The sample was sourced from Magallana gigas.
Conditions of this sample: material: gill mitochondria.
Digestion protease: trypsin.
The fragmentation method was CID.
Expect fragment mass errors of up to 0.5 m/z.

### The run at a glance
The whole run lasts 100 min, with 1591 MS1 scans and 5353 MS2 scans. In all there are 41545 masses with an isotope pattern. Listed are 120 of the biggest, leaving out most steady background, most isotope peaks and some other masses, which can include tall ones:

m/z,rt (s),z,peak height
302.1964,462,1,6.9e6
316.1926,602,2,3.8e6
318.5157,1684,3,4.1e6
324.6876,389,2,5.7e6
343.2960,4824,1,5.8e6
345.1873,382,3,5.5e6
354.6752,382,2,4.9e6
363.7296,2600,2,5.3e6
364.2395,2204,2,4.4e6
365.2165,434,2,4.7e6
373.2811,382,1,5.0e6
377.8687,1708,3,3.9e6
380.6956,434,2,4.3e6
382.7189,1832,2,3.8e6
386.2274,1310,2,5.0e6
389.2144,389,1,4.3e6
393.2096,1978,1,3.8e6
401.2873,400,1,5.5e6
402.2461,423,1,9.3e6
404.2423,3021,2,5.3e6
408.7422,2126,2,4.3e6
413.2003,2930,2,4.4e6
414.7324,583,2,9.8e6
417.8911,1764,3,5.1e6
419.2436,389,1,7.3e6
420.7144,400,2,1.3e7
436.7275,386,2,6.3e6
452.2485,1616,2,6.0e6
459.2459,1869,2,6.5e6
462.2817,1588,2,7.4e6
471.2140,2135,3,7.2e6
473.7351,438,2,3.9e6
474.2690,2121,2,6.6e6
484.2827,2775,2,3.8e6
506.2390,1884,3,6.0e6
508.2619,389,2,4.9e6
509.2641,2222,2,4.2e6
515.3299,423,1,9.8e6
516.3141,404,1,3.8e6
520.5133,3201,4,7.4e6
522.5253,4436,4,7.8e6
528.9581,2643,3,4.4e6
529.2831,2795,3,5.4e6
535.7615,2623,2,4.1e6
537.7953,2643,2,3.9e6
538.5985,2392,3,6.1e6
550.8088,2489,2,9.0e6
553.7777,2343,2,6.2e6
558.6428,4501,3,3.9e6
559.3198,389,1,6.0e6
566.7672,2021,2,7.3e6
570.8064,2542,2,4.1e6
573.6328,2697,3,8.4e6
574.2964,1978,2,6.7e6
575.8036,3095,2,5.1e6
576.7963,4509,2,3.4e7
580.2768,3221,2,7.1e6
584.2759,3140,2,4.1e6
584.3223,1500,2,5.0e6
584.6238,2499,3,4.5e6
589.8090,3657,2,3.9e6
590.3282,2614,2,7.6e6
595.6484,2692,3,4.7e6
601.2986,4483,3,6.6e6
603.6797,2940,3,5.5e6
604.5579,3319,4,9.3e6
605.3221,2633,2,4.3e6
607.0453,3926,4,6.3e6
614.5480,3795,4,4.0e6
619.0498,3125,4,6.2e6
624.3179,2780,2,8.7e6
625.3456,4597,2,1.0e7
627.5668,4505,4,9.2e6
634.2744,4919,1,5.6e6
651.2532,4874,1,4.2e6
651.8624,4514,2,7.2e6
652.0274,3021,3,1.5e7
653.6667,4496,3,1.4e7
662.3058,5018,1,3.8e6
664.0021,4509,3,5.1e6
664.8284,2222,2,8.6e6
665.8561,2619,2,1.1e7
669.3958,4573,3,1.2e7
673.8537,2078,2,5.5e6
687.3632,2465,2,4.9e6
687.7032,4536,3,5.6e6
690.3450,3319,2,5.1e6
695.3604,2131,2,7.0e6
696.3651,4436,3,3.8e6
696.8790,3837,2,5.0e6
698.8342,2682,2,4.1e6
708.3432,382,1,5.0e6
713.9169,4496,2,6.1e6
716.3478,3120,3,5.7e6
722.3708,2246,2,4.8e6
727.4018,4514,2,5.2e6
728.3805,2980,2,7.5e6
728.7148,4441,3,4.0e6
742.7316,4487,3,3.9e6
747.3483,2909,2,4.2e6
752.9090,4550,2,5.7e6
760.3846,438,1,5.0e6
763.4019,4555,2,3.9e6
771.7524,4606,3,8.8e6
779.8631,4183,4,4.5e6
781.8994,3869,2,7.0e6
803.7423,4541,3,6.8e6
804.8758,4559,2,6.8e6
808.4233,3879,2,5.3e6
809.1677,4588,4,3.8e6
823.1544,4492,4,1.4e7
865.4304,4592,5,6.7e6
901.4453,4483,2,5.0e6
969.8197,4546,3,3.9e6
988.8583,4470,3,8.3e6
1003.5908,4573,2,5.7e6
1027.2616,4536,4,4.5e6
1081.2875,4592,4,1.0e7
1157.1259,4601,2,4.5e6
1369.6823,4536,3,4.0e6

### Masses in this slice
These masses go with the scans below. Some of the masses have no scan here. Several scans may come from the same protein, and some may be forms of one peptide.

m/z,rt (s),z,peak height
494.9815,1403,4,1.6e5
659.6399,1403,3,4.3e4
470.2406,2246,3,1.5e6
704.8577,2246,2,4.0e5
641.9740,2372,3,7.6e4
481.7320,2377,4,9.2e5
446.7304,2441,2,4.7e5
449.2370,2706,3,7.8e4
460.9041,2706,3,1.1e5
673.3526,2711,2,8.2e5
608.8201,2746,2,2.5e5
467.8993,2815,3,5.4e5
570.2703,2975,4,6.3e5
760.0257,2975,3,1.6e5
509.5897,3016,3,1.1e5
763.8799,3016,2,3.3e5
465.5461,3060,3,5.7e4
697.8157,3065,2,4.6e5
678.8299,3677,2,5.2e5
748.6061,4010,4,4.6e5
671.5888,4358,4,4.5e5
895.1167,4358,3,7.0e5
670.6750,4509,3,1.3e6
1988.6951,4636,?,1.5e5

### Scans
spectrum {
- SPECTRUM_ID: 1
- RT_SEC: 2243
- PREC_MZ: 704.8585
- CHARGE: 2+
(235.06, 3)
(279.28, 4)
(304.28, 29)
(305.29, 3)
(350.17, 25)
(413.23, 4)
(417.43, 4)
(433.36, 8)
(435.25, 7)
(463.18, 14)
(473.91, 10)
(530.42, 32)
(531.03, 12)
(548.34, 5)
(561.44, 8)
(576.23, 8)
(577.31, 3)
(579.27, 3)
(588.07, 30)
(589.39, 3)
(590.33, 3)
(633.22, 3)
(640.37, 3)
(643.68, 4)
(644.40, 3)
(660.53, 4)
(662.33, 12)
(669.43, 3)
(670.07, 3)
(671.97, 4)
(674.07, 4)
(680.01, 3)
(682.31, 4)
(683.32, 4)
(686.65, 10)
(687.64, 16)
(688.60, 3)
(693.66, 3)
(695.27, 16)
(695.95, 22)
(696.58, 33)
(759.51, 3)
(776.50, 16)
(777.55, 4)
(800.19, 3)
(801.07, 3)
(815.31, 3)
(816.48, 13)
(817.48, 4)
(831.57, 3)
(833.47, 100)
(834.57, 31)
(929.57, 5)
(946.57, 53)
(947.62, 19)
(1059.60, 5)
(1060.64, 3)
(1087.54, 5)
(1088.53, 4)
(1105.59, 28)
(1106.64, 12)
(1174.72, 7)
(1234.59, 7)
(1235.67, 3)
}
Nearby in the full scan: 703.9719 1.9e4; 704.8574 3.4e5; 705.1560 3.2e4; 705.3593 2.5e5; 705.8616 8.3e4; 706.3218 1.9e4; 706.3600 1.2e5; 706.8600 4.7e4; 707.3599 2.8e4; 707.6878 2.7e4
Leading candidate: AYDILGNTKEER (0.99)
From: Receptor protein-tyrosine kinase (A0A8W8M852, Magallana gigas)
Matched peaks: 833.47 is y7 | 946.57 is y8 | 530.42 is y9^2 | 834.57 is y7 iso1 | 588.07 is y10^2 | 304.28 is y2 | 1105.59 is b10 | 350.17 is b3 | 695.95 is parent-H2O^2 | 947.62 is y8 iso1 | 776.50 is y6 | 463.18 is b4 | 816.48 is y7-NH3 | 1106.64 is b10 iso1 | 662.33 is y5 | 473.91 is y8^2 | 576.23 is b5 | 561.44 is y4 | 433.36 is y3 | 435.25 is a4 | 1234.59 is b11 | 1174.72 is y10 | 1087.54 is b10-H2O | 1059.60 is y9 | 548.34 is a5 | 929.57 is y8-NH3 | 417.43 is y7^2 | 777.55 is y6 iso1 | 817.48 is y7-NH3 iso1 | 1060.64 is y9 iso1 | 235.06 is b2 | 644.40 is y5-H2O | 633.22 is b6 | 759.51 is y6-NH3 | 1235.67 is b11 iso1 | 831.57 is b8-NH3 | 669.43 is y11^2 | 815.31 is y7-H2O | 577.31 is b5 iso1

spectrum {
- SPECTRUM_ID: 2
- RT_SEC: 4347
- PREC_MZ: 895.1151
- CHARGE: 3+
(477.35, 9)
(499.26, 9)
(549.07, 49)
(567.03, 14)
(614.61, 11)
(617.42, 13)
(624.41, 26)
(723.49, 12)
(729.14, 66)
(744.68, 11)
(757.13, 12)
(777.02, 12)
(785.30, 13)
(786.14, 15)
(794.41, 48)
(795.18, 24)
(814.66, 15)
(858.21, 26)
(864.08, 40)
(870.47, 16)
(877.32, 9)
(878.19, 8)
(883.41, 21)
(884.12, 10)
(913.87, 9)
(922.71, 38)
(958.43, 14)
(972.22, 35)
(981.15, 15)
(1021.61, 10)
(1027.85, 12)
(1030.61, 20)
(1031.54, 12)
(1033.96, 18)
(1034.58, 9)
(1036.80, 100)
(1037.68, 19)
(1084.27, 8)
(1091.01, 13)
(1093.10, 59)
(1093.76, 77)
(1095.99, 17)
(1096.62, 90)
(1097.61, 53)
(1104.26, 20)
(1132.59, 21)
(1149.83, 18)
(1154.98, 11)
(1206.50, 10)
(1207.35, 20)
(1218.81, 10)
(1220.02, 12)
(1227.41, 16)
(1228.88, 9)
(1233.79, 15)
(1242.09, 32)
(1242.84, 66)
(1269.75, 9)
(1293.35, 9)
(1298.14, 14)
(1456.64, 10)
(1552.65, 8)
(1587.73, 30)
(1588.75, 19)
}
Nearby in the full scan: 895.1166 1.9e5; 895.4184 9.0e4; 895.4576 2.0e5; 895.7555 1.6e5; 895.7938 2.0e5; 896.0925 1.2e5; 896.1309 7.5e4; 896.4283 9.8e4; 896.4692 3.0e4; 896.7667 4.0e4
Leading candidate: VTANLIEVESDREMPEFVFTQTK (0.99)
From: Transglutaminase-like domain-containing protein (A0A8W8ILL9, Magallana gigas)
Matched peaks: 1036.80 is y17^2 | 1096.62 is y9 | 729.14 is b13^2 | 1093.10 is y18^2 | 1097.61 is y9 iso1 | 549.07 is y9^2 | 794.41 is b14^2 | 922.71 is y15^2 | 972.22 is y16^2 | 1242.09 is y21^2 | 1587.73 is b14 | 858.21 is y14^2 | 624.41 is y5 | 1104.26 is b19^2 | 1030.61 is b18^2 | 1588.75 is b14 iso1 | 1149.83 is y19^2 | 1227.41 is y10 | 870.47 is y7 | 981.15 is b17^2 | 814.66 is y13^2 | 723.49 is y6 | 757.13 is y12^2 | 1154.98 is b20^2 | 614.61 is y10^2 | 1206.50 is y20^2 | 1021.61 is b18-H2O^2 | 1218.81 is b21^2 | 1456.64 is b13 | 499.26 is b5 | 477.35 is y4

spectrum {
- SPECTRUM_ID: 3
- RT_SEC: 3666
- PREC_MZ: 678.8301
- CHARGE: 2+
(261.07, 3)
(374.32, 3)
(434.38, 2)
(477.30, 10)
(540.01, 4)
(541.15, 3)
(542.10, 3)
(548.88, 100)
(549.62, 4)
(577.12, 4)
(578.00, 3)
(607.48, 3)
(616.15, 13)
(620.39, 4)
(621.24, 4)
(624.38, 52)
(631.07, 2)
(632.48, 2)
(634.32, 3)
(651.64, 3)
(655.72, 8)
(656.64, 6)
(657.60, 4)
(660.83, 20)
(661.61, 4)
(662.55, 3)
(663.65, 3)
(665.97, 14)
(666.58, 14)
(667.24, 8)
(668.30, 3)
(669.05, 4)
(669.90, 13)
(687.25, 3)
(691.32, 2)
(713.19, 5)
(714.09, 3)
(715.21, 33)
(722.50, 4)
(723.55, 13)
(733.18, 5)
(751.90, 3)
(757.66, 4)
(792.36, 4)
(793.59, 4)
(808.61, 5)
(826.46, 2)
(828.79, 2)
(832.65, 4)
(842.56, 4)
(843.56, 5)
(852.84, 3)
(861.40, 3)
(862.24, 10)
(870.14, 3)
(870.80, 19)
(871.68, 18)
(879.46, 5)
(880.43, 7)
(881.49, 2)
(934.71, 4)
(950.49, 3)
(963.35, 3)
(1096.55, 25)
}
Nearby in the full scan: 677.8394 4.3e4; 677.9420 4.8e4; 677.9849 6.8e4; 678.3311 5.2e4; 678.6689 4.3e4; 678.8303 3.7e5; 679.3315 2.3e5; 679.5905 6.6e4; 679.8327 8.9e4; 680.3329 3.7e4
Relative to scan 2, the neutral mass is about 1326.68 Da lighter. Recurring here: that scan's y4, y5, y6, y7, y9 and y9^2. Moved by the same mass: scan 2's b14 to 261.07 (b2 here).
Leading candidate: EMPEFVFTQTK (0.99)
From: Transglutaminase-like domain-containing protein (A0A8W8ILL9, Magallana gigas)
Matched peaks: 548.88 is y9^2 | 624.38 is y5 | 715.21 is b6-H2O | 1096.55 is y9 | 870.80 is y7 | 616.15 is b5-H2O | 723.55 is y6 | 669.90 is parent-H2O^2 | 477.30 is y4 | 862.24 is b7-H2O | 880.43 is b7 | 634.32 is b5 | 261.07 is b2 | 881.49 is b7 iso1

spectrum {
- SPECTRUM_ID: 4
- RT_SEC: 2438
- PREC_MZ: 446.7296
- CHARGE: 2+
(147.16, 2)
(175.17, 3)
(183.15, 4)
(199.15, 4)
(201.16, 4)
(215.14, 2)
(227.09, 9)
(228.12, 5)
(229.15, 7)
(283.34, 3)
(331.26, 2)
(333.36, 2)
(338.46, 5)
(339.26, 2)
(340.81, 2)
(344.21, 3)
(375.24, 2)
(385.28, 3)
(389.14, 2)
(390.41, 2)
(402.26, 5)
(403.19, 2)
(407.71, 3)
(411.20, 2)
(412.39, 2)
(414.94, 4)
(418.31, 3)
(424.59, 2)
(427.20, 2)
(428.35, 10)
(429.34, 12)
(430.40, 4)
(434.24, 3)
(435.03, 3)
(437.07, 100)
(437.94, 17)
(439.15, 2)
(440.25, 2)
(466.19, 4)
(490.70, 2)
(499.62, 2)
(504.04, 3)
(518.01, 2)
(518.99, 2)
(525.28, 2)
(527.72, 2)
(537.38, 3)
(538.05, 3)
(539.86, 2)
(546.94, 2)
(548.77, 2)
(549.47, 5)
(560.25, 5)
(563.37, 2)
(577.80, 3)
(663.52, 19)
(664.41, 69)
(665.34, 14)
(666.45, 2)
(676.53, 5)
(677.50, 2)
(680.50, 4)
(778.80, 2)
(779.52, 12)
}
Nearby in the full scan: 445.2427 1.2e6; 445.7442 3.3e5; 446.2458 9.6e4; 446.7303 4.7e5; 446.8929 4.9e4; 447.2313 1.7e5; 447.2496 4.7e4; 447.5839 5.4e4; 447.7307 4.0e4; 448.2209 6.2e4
Leading candidate: IDDFNIR (0.80); or none of these (0.20)
From: Receptor protein-tyrosine kinase (A0A8W8M852, Magallana gigas), if the peptide is right
Matched peaks: 664.41 is y5 | 665.34 is y5 iso1 | 779.52 is y6 | 229.15 is b2 | 402.26 is y3 | 201.16 is a2 | 175.17 is y1 | 344.21 is b3 | 385.28 is y3-NH3

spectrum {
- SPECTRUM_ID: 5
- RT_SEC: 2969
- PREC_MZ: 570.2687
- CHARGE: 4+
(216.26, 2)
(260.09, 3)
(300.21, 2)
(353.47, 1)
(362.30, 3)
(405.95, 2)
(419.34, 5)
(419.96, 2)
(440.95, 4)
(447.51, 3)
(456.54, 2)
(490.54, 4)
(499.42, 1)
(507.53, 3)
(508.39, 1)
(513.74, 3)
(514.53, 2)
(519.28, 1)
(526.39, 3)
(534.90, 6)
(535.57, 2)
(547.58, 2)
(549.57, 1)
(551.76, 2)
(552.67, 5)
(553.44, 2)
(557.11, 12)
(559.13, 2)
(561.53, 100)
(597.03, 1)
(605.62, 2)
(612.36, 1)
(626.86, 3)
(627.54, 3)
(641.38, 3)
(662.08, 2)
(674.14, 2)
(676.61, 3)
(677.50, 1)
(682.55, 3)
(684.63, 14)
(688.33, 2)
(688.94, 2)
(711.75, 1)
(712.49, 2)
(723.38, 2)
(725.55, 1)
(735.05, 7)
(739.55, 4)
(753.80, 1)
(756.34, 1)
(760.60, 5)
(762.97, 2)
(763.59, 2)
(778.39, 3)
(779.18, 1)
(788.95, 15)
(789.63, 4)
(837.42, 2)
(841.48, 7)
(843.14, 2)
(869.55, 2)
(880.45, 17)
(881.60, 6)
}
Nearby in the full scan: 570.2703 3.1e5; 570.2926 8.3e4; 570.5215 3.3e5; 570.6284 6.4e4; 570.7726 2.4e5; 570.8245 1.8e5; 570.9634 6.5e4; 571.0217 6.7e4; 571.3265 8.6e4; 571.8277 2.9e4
Leading candidate: SKYSQESTDLAAQLEDAEHR (0.99)
From: Paramyosin (CGI_10025110, K1R1B3, Magallana gigas)
Matched peaks: 684.63 is y12^2 | 440.95 is y3 | 778.39 is y14^2

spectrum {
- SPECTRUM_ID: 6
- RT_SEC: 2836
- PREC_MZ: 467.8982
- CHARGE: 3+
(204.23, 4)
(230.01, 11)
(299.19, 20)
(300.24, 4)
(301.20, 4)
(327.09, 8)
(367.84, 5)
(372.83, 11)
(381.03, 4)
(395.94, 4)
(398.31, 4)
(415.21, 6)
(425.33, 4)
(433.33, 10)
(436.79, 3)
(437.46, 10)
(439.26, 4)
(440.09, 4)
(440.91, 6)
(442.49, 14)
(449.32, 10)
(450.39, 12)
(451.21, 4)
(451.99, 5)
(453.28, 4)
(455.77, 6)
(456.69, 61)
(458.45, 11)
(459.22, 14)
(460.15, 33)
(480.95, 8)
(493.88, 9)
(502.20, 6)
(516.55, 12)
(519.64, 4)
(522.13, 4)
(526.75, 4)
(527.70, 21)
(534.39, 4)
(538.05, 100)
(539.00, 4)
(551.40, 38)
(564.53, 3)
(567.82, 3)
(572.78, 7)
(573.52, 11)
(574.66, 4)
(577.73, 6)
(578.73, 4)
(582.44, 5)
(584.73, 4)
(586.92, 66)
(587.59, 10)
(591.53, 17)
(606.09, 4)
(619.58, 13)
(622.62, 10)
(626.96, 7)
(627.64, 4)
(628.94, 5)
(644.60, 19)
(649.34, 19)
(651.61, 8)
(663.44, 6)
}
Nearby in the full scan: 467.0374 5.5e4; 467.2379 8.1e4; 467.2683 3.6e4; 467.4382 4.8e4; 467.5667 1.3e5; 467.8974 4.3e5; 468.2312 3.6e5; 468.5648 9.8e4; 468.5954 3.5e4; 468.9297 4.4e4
Leading candidate: NDADLEGYVIHR (0.98)
From: Transglutaminase-like domain-containing protein (A0A8W8ILL9, Magallana gigas)
Matched peaks: 586.92 is y10^2 | 551.40 is y9^2 | 644.60 is y11^2 | 372.83 is y6^2 | 230.01 is b2 | 437.46 is y7^2 | 493.88 is y8^2 | 301.20 is b3 | 425.33 is y3

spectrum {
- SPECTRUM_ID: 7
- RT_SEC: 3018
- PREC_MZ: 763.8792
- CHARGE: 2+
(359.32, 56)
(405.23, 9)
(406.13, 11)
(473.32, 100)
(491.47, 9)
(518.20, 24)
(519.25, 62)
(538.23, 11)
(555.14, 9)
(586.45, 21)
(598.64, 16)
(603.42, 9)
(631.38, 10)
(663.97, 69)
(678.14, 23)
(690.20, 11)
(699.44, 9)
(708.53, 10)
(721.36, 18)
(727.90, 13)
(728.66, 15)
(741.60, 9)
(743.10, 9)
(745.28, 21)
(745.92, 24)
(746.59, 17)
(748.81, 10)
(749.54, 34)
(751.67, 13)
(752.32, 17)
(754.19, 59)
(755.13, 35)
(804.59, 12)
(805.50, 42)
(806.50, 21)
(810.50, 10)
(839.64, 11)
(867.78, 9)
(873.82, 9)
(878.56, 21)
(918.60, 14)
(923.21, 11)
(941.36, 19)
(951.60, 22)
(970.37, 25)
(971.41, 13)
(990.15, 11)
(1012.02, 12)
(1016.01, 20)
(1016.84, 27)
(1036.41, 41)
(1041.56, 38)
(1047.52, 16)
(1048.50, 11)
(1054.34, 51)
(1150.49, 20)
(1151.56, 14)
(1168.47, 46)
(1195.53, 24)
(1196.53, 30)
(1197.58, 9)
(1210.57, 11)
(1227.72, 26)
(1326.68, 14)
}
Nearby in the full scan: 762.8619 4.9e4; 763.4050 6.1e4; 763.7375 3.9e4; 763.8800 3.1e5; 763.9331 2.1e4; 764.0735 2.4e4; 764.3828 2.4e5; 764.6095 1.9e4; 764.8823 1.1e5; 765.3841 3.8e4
Leading candidate: TVVGEYEYLNPSR (0.99)
From: Receptor protein-tyrosine kinase (A0A8W8M852, Magallana gigas)
Matched peaks: 473.32 is y4 | 663.97 is y11^2 | 359.32 is y3 | 1041.56 is y8 | 749.54 is y6 | 1227.72 is y10 | 586.45 is y5 | 878.56 is y7 | 1326.68 is y11 | 631.38 is b6-H2O

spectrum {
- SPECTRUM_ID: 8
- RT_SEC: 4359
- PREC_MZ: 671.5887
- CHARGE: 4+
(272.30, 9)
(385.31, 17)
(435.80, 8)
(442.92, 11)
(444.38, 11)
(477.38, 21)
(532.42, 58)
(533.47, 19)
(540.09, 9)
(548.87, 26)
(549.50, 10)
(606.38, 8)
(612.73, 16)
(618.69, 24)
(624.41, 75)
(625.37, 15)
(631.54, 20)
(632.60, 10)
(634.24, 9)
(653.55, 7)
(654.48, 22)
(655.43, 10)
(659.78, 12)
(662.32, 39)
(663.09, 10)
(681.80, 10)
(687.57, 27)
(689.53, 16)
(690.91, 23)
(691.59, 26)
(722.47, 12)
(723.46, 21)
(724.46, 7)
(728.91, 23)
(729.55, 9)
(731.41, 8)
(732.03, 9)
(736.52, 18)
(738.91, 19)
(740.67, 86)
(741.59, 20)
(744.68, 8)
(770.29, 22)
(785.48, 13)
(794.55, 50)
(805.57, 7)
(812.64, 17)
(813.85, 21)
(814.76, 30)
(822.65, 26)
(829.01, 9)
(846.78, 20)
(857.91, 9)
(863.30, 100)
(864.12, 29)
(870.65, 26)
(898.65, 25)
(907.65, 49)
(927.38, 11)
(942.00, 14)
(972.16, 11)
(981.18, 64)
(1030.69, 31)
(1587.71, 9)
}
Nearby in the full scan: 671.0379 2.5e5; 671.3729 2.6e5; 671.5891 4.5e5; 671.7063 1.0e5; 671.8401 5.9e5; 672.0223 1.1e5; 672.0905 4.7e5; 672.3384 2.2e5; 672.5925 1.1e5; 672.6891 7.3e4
The same neutral mass as scan 2, in a different charge state and at about the same time. The peaks in common include that scan's b18^2, y4, y5, y6, y7, y9^2, y13^2 and y14^2.
Leading candidate: VTANLIEVESDREMPEFVFTQTK (0.99)
From: Transglutaminase-like domain-containing protein (A0A8W8ILL9, Magallana gigas)
Matched peaks: 624.41 is y5 | 981.18 is b17^2 | 794.55 is b14^2 | 907.65 is b16^2 | 1030.69 is b18^2 | 814.76 is y13^2 | 870.65 is y7 | 691.59 is y17^3 | 822.65 is b8-H2O or y21-H2O^3 | 548.87 is y9^2 | 898.65 is b16-H2O^2 | 728.91 is b13^2 | 723.46 is y6 | 477.38 is y4 | 812.64 is a8 | 625.37 is y5 iso1 | 785.48 is b14-H2O^2 | 972.16 is y16^2 or b17-H2O^2 | 857.91 is y14^2 | 1587.71 is b14 | 272.30 is b3 | 435.80 is y7^2 | 606.38 is y5-H2O | 805.57 is y13-H2O^2

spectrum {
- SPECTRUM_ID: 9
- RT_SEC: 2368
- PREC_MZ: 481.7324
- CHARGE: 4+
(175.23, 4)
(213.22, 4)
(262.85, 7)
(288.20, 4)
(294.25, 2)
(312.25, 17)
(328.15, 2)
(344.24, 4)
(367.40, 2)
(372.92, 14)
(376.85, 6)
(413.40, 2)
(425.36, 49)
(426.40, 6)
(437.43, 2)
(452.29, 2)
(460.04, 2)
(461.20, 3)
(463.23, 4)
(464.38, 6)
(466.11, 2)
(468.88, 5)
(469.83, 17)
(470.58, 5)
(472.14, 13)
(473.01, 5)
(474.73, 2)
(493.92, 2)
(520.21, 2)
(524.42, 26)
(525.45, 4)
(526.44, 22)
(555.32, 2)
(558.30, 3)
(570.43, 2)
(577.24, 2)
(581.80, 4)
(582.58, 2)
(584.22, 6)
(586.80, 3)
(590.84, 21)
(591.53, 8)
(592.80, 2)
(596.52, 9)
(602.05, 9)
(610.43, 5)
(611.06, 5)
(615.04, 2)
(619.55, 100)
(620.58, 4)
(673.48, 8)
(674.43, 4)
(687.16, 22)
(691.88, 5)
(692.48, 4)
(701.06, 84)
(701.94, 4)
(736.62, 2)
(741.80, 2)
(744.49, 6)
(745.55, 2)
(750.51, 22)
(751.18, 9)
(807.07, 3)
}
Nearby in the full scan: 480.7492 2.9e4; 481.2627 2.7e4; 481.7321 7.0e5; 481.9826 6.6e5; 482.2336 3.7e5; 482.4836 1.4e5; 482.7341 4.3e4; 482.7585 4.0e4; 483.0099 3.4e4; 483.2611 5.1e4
Compared with scan 6, the neutral mass is about 522.23 Da heavier. The peaks in common include scan 6's y3, y6^2 and y8^2.
Leading candidate: HNDRNDADLEGYVIHR (0.99)
From: Transglutaminase-like domain-containing protein (A0A8W8ILL9, Magallana gigas)
Matched peaks: 619.55 is b11^2 | 701.06 is b12^2 | 425.36 is y3 | 524.42 is y4 | 526.44 is b9^2 | 750.51 is b13^2 | 590.84 is b10^2 | 312.25 is y2 | 469.83 is b8^2 | 372.92 is y6^2 | 596.52 is y15^3 | 744.49 is y6 | 426.40 is y3 iso1 | 175.23 is y1 | 525.45 is y4 iso1 | 493.92 is y8^2 | 294.25 is y2-H2O | 745.55 is y6 iso1

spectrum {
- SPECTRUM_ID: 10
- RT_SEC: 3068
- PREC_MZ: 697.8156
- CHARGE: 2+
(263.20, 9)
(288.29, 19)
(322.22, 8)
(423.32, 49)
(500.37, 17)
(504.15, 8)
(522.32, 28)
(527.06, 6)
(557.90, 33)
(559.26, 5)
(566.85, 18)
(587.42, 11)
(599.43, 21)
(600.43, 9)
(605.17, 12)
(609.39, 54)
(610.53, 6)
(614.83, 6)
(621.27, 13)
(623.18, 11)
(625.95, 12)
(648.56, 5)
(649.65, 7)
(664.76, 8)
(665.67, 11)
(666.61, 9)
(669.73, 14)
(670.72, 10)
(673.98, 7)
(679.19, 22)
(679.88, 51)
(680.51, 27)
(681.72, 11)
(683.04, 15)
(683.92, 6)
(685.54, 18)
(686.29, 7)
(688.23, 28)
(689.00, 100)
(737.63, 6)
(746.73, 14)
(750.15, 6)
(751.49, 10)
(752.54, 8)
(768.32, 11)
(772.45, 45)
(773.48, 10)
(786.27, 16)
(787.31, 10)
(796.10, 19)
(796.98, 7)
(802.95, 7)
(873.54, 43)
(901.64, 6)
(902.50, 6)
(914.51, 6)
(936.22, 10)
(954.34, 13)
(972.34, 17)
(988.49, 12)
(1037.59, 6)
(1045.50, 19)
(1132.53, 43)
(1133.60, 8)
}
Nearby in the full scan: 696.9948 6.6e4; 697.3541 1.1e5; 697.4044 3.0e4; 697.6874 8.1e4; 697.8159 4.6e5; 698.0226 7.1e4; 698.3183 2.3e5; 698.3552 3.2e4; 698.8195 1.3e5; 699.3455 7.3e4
Leading candidate: FDSGDTYSVTFR (0.99)
From: Receptor protein-tyrosine kinase (A0A8W8M852, Magallana gigas)
Matched peaks: 689.00 is parent-H2O^2 | 609.39 is y5 | 423.32 is y3 | 772.45 is y6 | 1132.53 is y10 | 873.54 is y7 | 557.90 is y10-H2O^2 | 522.32 is y4 or b5 | 1045.50 is y9 | 566.85 is y10^2 | 972.34 is b9 | 786.27 is b7 | 954.34 is b9-H2O | 988.49 is y8 | 605.17 is b6-H2O | 623.18 is b6 | 768.32 is b7-H2O | 773.48 is y6 iso1 | 787.31 is b7 iso1 | 263.20 is b2 | 322.22 is y2 or a3 | 1133.60 is y10 iso1 | 504.15 is b5-H2O | 610.53 is y5 iso1

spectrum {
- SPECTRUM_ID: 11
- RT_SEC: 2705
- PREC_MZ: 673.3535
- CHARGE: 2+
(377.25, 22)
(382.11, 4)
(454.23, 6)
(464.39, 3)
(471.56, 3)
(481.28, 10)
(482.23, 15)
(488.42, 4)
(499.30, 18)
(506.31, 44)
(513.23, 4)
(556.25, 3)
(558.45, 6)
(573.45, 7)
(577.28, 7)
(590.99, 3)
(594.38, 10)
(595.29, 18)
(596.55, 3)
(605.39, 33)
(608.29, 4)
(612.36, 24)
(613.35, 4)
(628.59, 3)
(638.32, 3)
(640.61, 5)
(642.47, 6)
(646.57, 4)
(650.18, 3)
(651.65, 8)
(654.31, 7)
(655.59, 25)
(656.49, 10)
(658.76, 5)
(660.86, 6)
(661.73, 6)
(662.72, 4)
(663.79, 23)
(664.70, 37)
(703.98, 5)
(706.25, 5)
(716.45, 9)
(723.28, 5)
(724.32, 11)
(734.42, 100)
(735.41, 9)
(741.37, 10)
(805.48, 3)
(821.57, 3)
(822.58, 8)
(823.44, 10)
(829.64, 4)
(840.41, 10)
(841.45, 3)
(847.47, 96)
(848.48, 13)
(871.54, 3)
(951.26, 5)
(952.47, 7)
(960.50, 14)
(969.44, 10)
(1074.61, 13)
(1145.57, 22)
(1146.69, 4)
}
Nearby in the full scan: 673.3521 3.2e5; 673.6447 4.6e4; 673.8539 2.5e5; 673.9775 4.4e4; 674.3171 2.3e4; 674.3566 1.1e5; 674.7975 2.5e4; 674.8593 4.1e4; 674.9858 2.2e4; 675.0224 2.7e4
Leading candidate: VTANLIEVESDR (0.99)
From: Transglutaminase-like domain-containing protein (A0A8W8ILL9, Magallana gigas)
Matched peaks: 734.42 is y6 | 847.47 is y7 | 506.31 is y4 | 664.70 is parent-H2O^2 | 605.39 is y5 | 612.36 is b6 | 377.25 is y3 | 1145.57 is y10 | 595.29 is b6-NH3 | 499.30 is b5 | 482.23 is b5-NH3 | 960.50 is y8 | 1074.61 is y9 | 848.48 is y7 iso1 | 724.32 is b7-NH3 | 840.41 is b8 | 594.38 is b6-H2O | 969.44 is b9 | 741.37 is b7 | 823.44 is b8-NH3 | 481.28 is b5-H2O | 735.41 is y6 iso1 | 822.58 is b8-H2O | 952.47 is b9-NH3 | 573.45 is y10^2 | 723.28 is b7-H2O | 613.35 is b6 iso1 | 1146.69 is y10 iso1 | 841.45 is b8 iso1

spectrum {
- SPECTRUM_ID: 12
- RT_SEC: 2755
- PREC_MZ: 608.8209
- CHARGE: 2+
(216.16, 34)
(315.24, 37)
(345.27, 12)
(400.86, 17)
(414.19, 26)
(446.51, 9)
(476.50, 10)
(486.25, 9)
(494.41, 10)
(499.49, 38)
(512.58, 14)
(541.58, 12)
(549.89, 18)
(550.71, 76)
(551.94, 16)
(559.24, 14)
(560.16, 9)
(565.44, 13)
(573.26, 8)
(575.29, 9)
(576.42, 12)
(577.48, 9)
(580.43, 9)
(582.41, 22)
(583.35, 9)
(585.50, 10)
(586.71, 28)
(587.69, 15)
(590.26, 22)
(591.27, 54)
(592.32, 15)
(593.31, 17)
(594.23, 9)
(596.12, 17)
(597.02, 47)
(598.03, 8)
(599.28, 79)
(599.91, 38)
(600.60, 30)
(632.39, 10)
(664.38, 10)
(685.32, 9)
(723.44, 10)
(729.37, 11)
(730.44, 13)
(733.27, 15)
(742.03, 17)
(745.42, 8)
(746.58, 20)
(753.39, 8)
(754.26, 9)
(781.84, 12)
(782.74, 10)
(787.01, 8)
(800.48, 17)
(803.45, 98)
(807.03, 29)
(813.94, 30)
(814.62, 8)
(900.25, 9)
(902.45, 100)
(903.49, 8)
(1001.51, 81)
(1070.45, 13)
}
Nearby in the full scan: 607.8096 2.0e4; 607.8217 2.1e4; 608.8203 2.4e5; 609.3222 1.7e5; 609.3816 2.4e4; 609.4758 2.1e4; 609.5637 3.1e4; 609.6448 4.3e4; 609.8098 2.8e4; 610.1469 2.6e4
Leading candidate: SQVVGNWEGLK (0.99)
From: EF-hand domain-containing protein (A0A8W8J4I7, Magallana gigas)
Matched peaks: 902.45 is y8 | 803.45 is y7 | 1001.51 is y9 | 599.91 is parent-H2O^2 | 315.24 is b3 | 216.16 is b2 | 414.19 is b4 | 746.58 is y6 | 565.44 is y10^2 | 1070.45 is b10 | 729.37 is y6-NH3 | 585.50 is b6 | 632.39 is y5 | 446.51 is y4 | 903.49 is y8 iso1 | 753.39 is b7-H2O

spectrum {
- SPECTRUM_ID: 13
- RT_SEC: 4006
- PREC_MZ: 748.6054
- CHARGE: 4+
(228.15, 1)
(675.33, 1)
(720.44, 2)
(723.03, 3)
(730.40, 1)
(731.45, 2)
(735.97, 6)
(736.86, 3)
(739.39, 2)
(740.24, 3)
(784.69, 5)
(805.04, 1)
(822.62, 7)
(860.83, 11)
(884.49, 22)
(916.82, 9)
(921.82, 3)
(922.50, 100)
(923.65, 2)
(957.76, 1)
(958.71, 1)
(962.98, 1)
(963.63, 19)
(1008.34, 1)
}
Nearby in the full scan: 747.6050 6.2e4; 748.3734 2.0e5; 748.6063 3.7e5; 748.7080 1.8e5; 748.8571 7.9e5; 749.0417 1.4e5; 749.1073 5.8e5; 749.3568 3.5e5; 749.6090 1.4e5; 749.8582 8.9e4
Leading candidate: NLNADIDTLREQLEEEQESKSDMQR (0.60); or none of these (0.40)
From: Paramyosin (CGI_10025110, K1R1B3, Magallana gigas), if the peptide is right
Matched peaks: 922.50 is y23^3 | 884.49 is y22^3 | 963.63 is y8-NH3 | 860.83 is y21^3 or y14-NH3^2 | 784.69 is y19^3 | 228.15 is b2

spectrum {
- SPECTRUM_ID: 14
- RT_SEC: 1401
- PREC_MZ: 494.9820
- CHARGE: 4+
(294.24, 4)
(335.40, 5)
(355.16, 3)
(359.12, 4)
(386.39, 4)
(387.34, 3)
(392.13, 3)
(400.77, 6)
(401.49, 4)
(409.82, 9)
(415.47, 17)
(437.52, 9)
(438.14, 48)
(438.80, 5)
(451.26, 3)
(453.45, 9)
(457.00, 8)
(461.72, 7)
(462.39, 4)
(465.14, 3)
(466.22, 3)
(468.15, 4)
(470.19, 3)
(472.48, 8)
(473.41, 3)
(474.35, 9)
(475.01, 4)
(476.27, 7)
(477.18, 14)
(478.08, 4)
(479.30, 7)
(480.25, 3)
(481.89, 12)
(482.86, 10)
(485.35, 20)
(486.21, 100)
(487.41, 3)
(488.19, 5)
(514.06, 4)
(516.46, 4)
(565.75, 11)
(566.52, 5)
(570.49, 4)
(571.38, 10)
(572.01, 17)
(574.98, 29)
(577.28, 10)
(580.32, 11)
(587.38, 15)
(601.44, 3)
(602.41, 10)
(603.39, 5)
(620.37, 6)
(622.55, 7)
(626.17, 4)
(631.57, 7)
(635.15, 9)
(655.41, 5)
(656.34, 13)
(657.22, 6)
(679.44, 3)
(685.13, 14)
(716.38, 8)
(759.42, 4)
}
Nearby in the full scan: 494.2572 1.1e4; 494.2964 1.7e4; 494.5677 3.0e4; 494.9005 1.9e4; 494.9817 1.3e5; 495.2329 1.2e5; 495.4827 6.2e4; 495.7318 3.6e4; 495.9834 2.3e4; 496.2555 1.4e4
Leading candidate: TM[Oxidation]KENPTQSDIETMHAK (0.99)
From: Receptor protein-tyrosine kinase (A0A8W8M852, Magallana gigas)
Matched peaks: 486.21 is y4 | 574.98 is b10^2 | 587.38 is y5 | 565.75 is b10-H2O^2 | 580.32 is y10^2 | 577.28 is y15^3 | 453.45 is y12^3 | 409.82 is b7^2 | 716.38 is y6 | 620.37 is b5 | 355.16 is y3

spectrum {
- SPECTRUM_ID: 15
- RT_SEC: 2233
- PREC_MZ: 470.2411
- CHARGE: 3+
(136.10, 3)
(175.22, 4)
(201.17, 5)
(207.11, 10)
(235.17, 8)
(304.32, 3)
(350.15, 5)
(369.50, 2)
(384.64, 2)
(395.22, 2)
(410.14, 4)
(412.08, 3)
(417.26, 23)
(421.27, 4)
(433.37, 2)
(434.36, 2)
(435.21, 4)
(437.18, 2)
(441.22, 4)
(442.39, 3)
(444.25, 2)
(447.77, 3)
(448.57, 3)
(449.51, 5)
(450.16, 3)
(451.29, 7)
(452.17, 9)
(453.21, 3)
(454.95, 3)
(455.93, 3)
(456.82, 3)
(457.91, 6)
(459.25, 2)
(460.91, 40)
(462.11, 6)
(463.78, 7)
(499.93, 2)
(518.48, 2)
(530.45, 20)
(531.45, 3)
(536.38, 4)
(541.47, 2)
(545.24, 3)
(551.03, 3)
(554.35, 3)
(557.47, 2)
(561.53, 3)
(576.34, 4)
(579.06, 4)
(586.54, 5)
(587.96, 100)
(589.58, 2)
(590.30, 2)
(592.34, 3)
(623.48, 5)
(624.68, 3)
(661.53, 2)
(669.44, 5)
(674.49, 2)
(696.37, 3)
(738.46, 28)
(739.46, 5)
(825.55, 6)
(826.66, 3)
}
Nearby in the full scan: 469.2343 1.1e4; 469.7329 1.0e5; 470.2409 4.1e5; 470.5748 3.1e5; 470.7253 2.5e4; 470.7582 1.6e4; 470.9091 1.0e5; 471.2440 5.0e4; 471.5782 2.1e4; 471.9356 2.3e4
Same neutral mass as scan 1, at another charge and at about the same time. Shared peaks include that scan's b2, b3, b5, y2, y3, y7^2, y9^2 and y10^2.
Leading candidate: AYDILGNTKEER (0.99)
From: Receptor protein-tyrosine kinase (A0A8W8M852, Magallana gigas)
Matched peaks: 587.96 is y10^2 | 417.26 is y7^2 | 530.45 is y9^2 | 207.11 is a2 | 235.17 is b2 | 350.15 is b3 | 175.22 is y1 | 576.34 is b5 | 304.32 is y2 | 136.10 is imm. Y | 433.37 is y3

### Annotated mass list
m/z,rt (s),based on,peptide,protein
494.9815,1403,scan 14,TM[Oxidation]KENPTQSDIETMHAK,Receptor protein-tyrosine kinase (A0A8W8M852)
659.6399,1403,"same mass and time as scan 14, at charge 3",TM[Oxidation]KENPTQSDIETMHAK,Receptor protein-tyrosine kinase (A0A8W8M852)
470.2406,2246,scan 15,AYDILGNTKEER,Receptor protein-tyrosine kinase (A0A8W8M852)
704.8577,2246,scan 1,AYDILGNTKEER,Receptor protein-tyrosine kinase (A0A8W8M852)
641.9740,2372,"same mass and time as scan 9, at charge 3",HNDRNDADLEGYVIHR,Transglutaminase-like domain-containing protein (A0A8W8ILL9)
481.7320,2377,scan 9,HNDRNDADLEGYVIHR,Transglutaminase-like domain-containing protein (A0A8W8ILL9)
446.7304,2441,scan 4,IDDFNIR (uncertain),"Receptor protein-tyrosine kinase (A0A8W8M852), if the peptide is right"
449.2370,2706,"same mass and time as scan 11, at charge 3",VTANLIEVESDR,Transglutaminase-like domain-containing protein (A0A8W8ILL9)
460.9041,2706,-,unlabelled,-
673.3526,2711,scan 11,VTANLIEVESDR,Transglutaminase-like domain-containing protein (A0A8W8ILL9)
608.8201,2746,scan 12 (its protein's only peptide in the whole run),SQVVGNWEGLK,EF-hand domain-containing protein (A0A8W8J4I7) (rests on one peptide)
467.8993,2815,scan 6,NDADLEGYVIHR,Transglutaminase-like domain-containing protein (A0A8W8ILL9)
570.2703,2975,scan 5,SKYSQESTDLAAQLEDAEHR,Paramyosin (K1R1B3)
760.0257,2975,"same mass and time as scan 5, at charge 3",SKYSQESTDLAAQLEDAEHR,Paramyosin (K1R1B3)
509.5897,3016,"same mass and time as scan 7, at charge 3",TVVGEYEYLNPSR,Receptor protein-tyrosine kinase (A0A8W8M852)
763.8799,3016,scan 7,TVVGEYEYLNPSR,Receptor protein-tyrosine kinase (A0A8W8M852)
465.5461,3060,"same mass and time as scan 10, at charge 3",FDSGDTYSVTFR,Receptor protein-tyrosine kinase (A0A8W8M852)
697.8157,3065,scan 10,FDSGDTYSVTFR,Receptor protein-tyrosine kinase (A0A8W8M852)
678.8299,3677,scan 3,EMPEFVFTQTK,Transglutaminase-like domain-containing protein (A0A8W8ILL9)
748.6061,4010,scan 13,NLNADIDTLREQLEEEQESKSDMQR (uncertain),"Paramyosin (K1R1B3), if the peptide is right"
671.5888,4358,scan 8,VTANLIEVESDREMPEFVFTQTK,Transglutaminase-like domain-containing protein (A0A8W8ILL9)
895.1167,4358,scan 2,VTANLIEVESDREMPEFVFTQTK,Transglutaminase-like domain-containing protein (A0A8W8ILL9)
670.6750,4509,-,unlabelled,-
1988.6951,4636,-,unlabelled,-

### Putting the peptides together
- Scans 1, 7, 10, 14 and 15: 4 peptides of Receptor protein-tyrosine kinase (A0A8W8M852, Magallana gigas). These scans cover residues 282-293, 598-609, 667-679 and 992-1008 of its 1244 residues. Scan 4 may belong here too.
- Scans 2, 3, 6, 8, 9 and 11: 5 peptides of Transglutaminase-like domain-containing protein (A0A8W8ILL9, Magallana gigas). These scans cover residues 1027-1042 and 1143-1165 of its 1313 residues.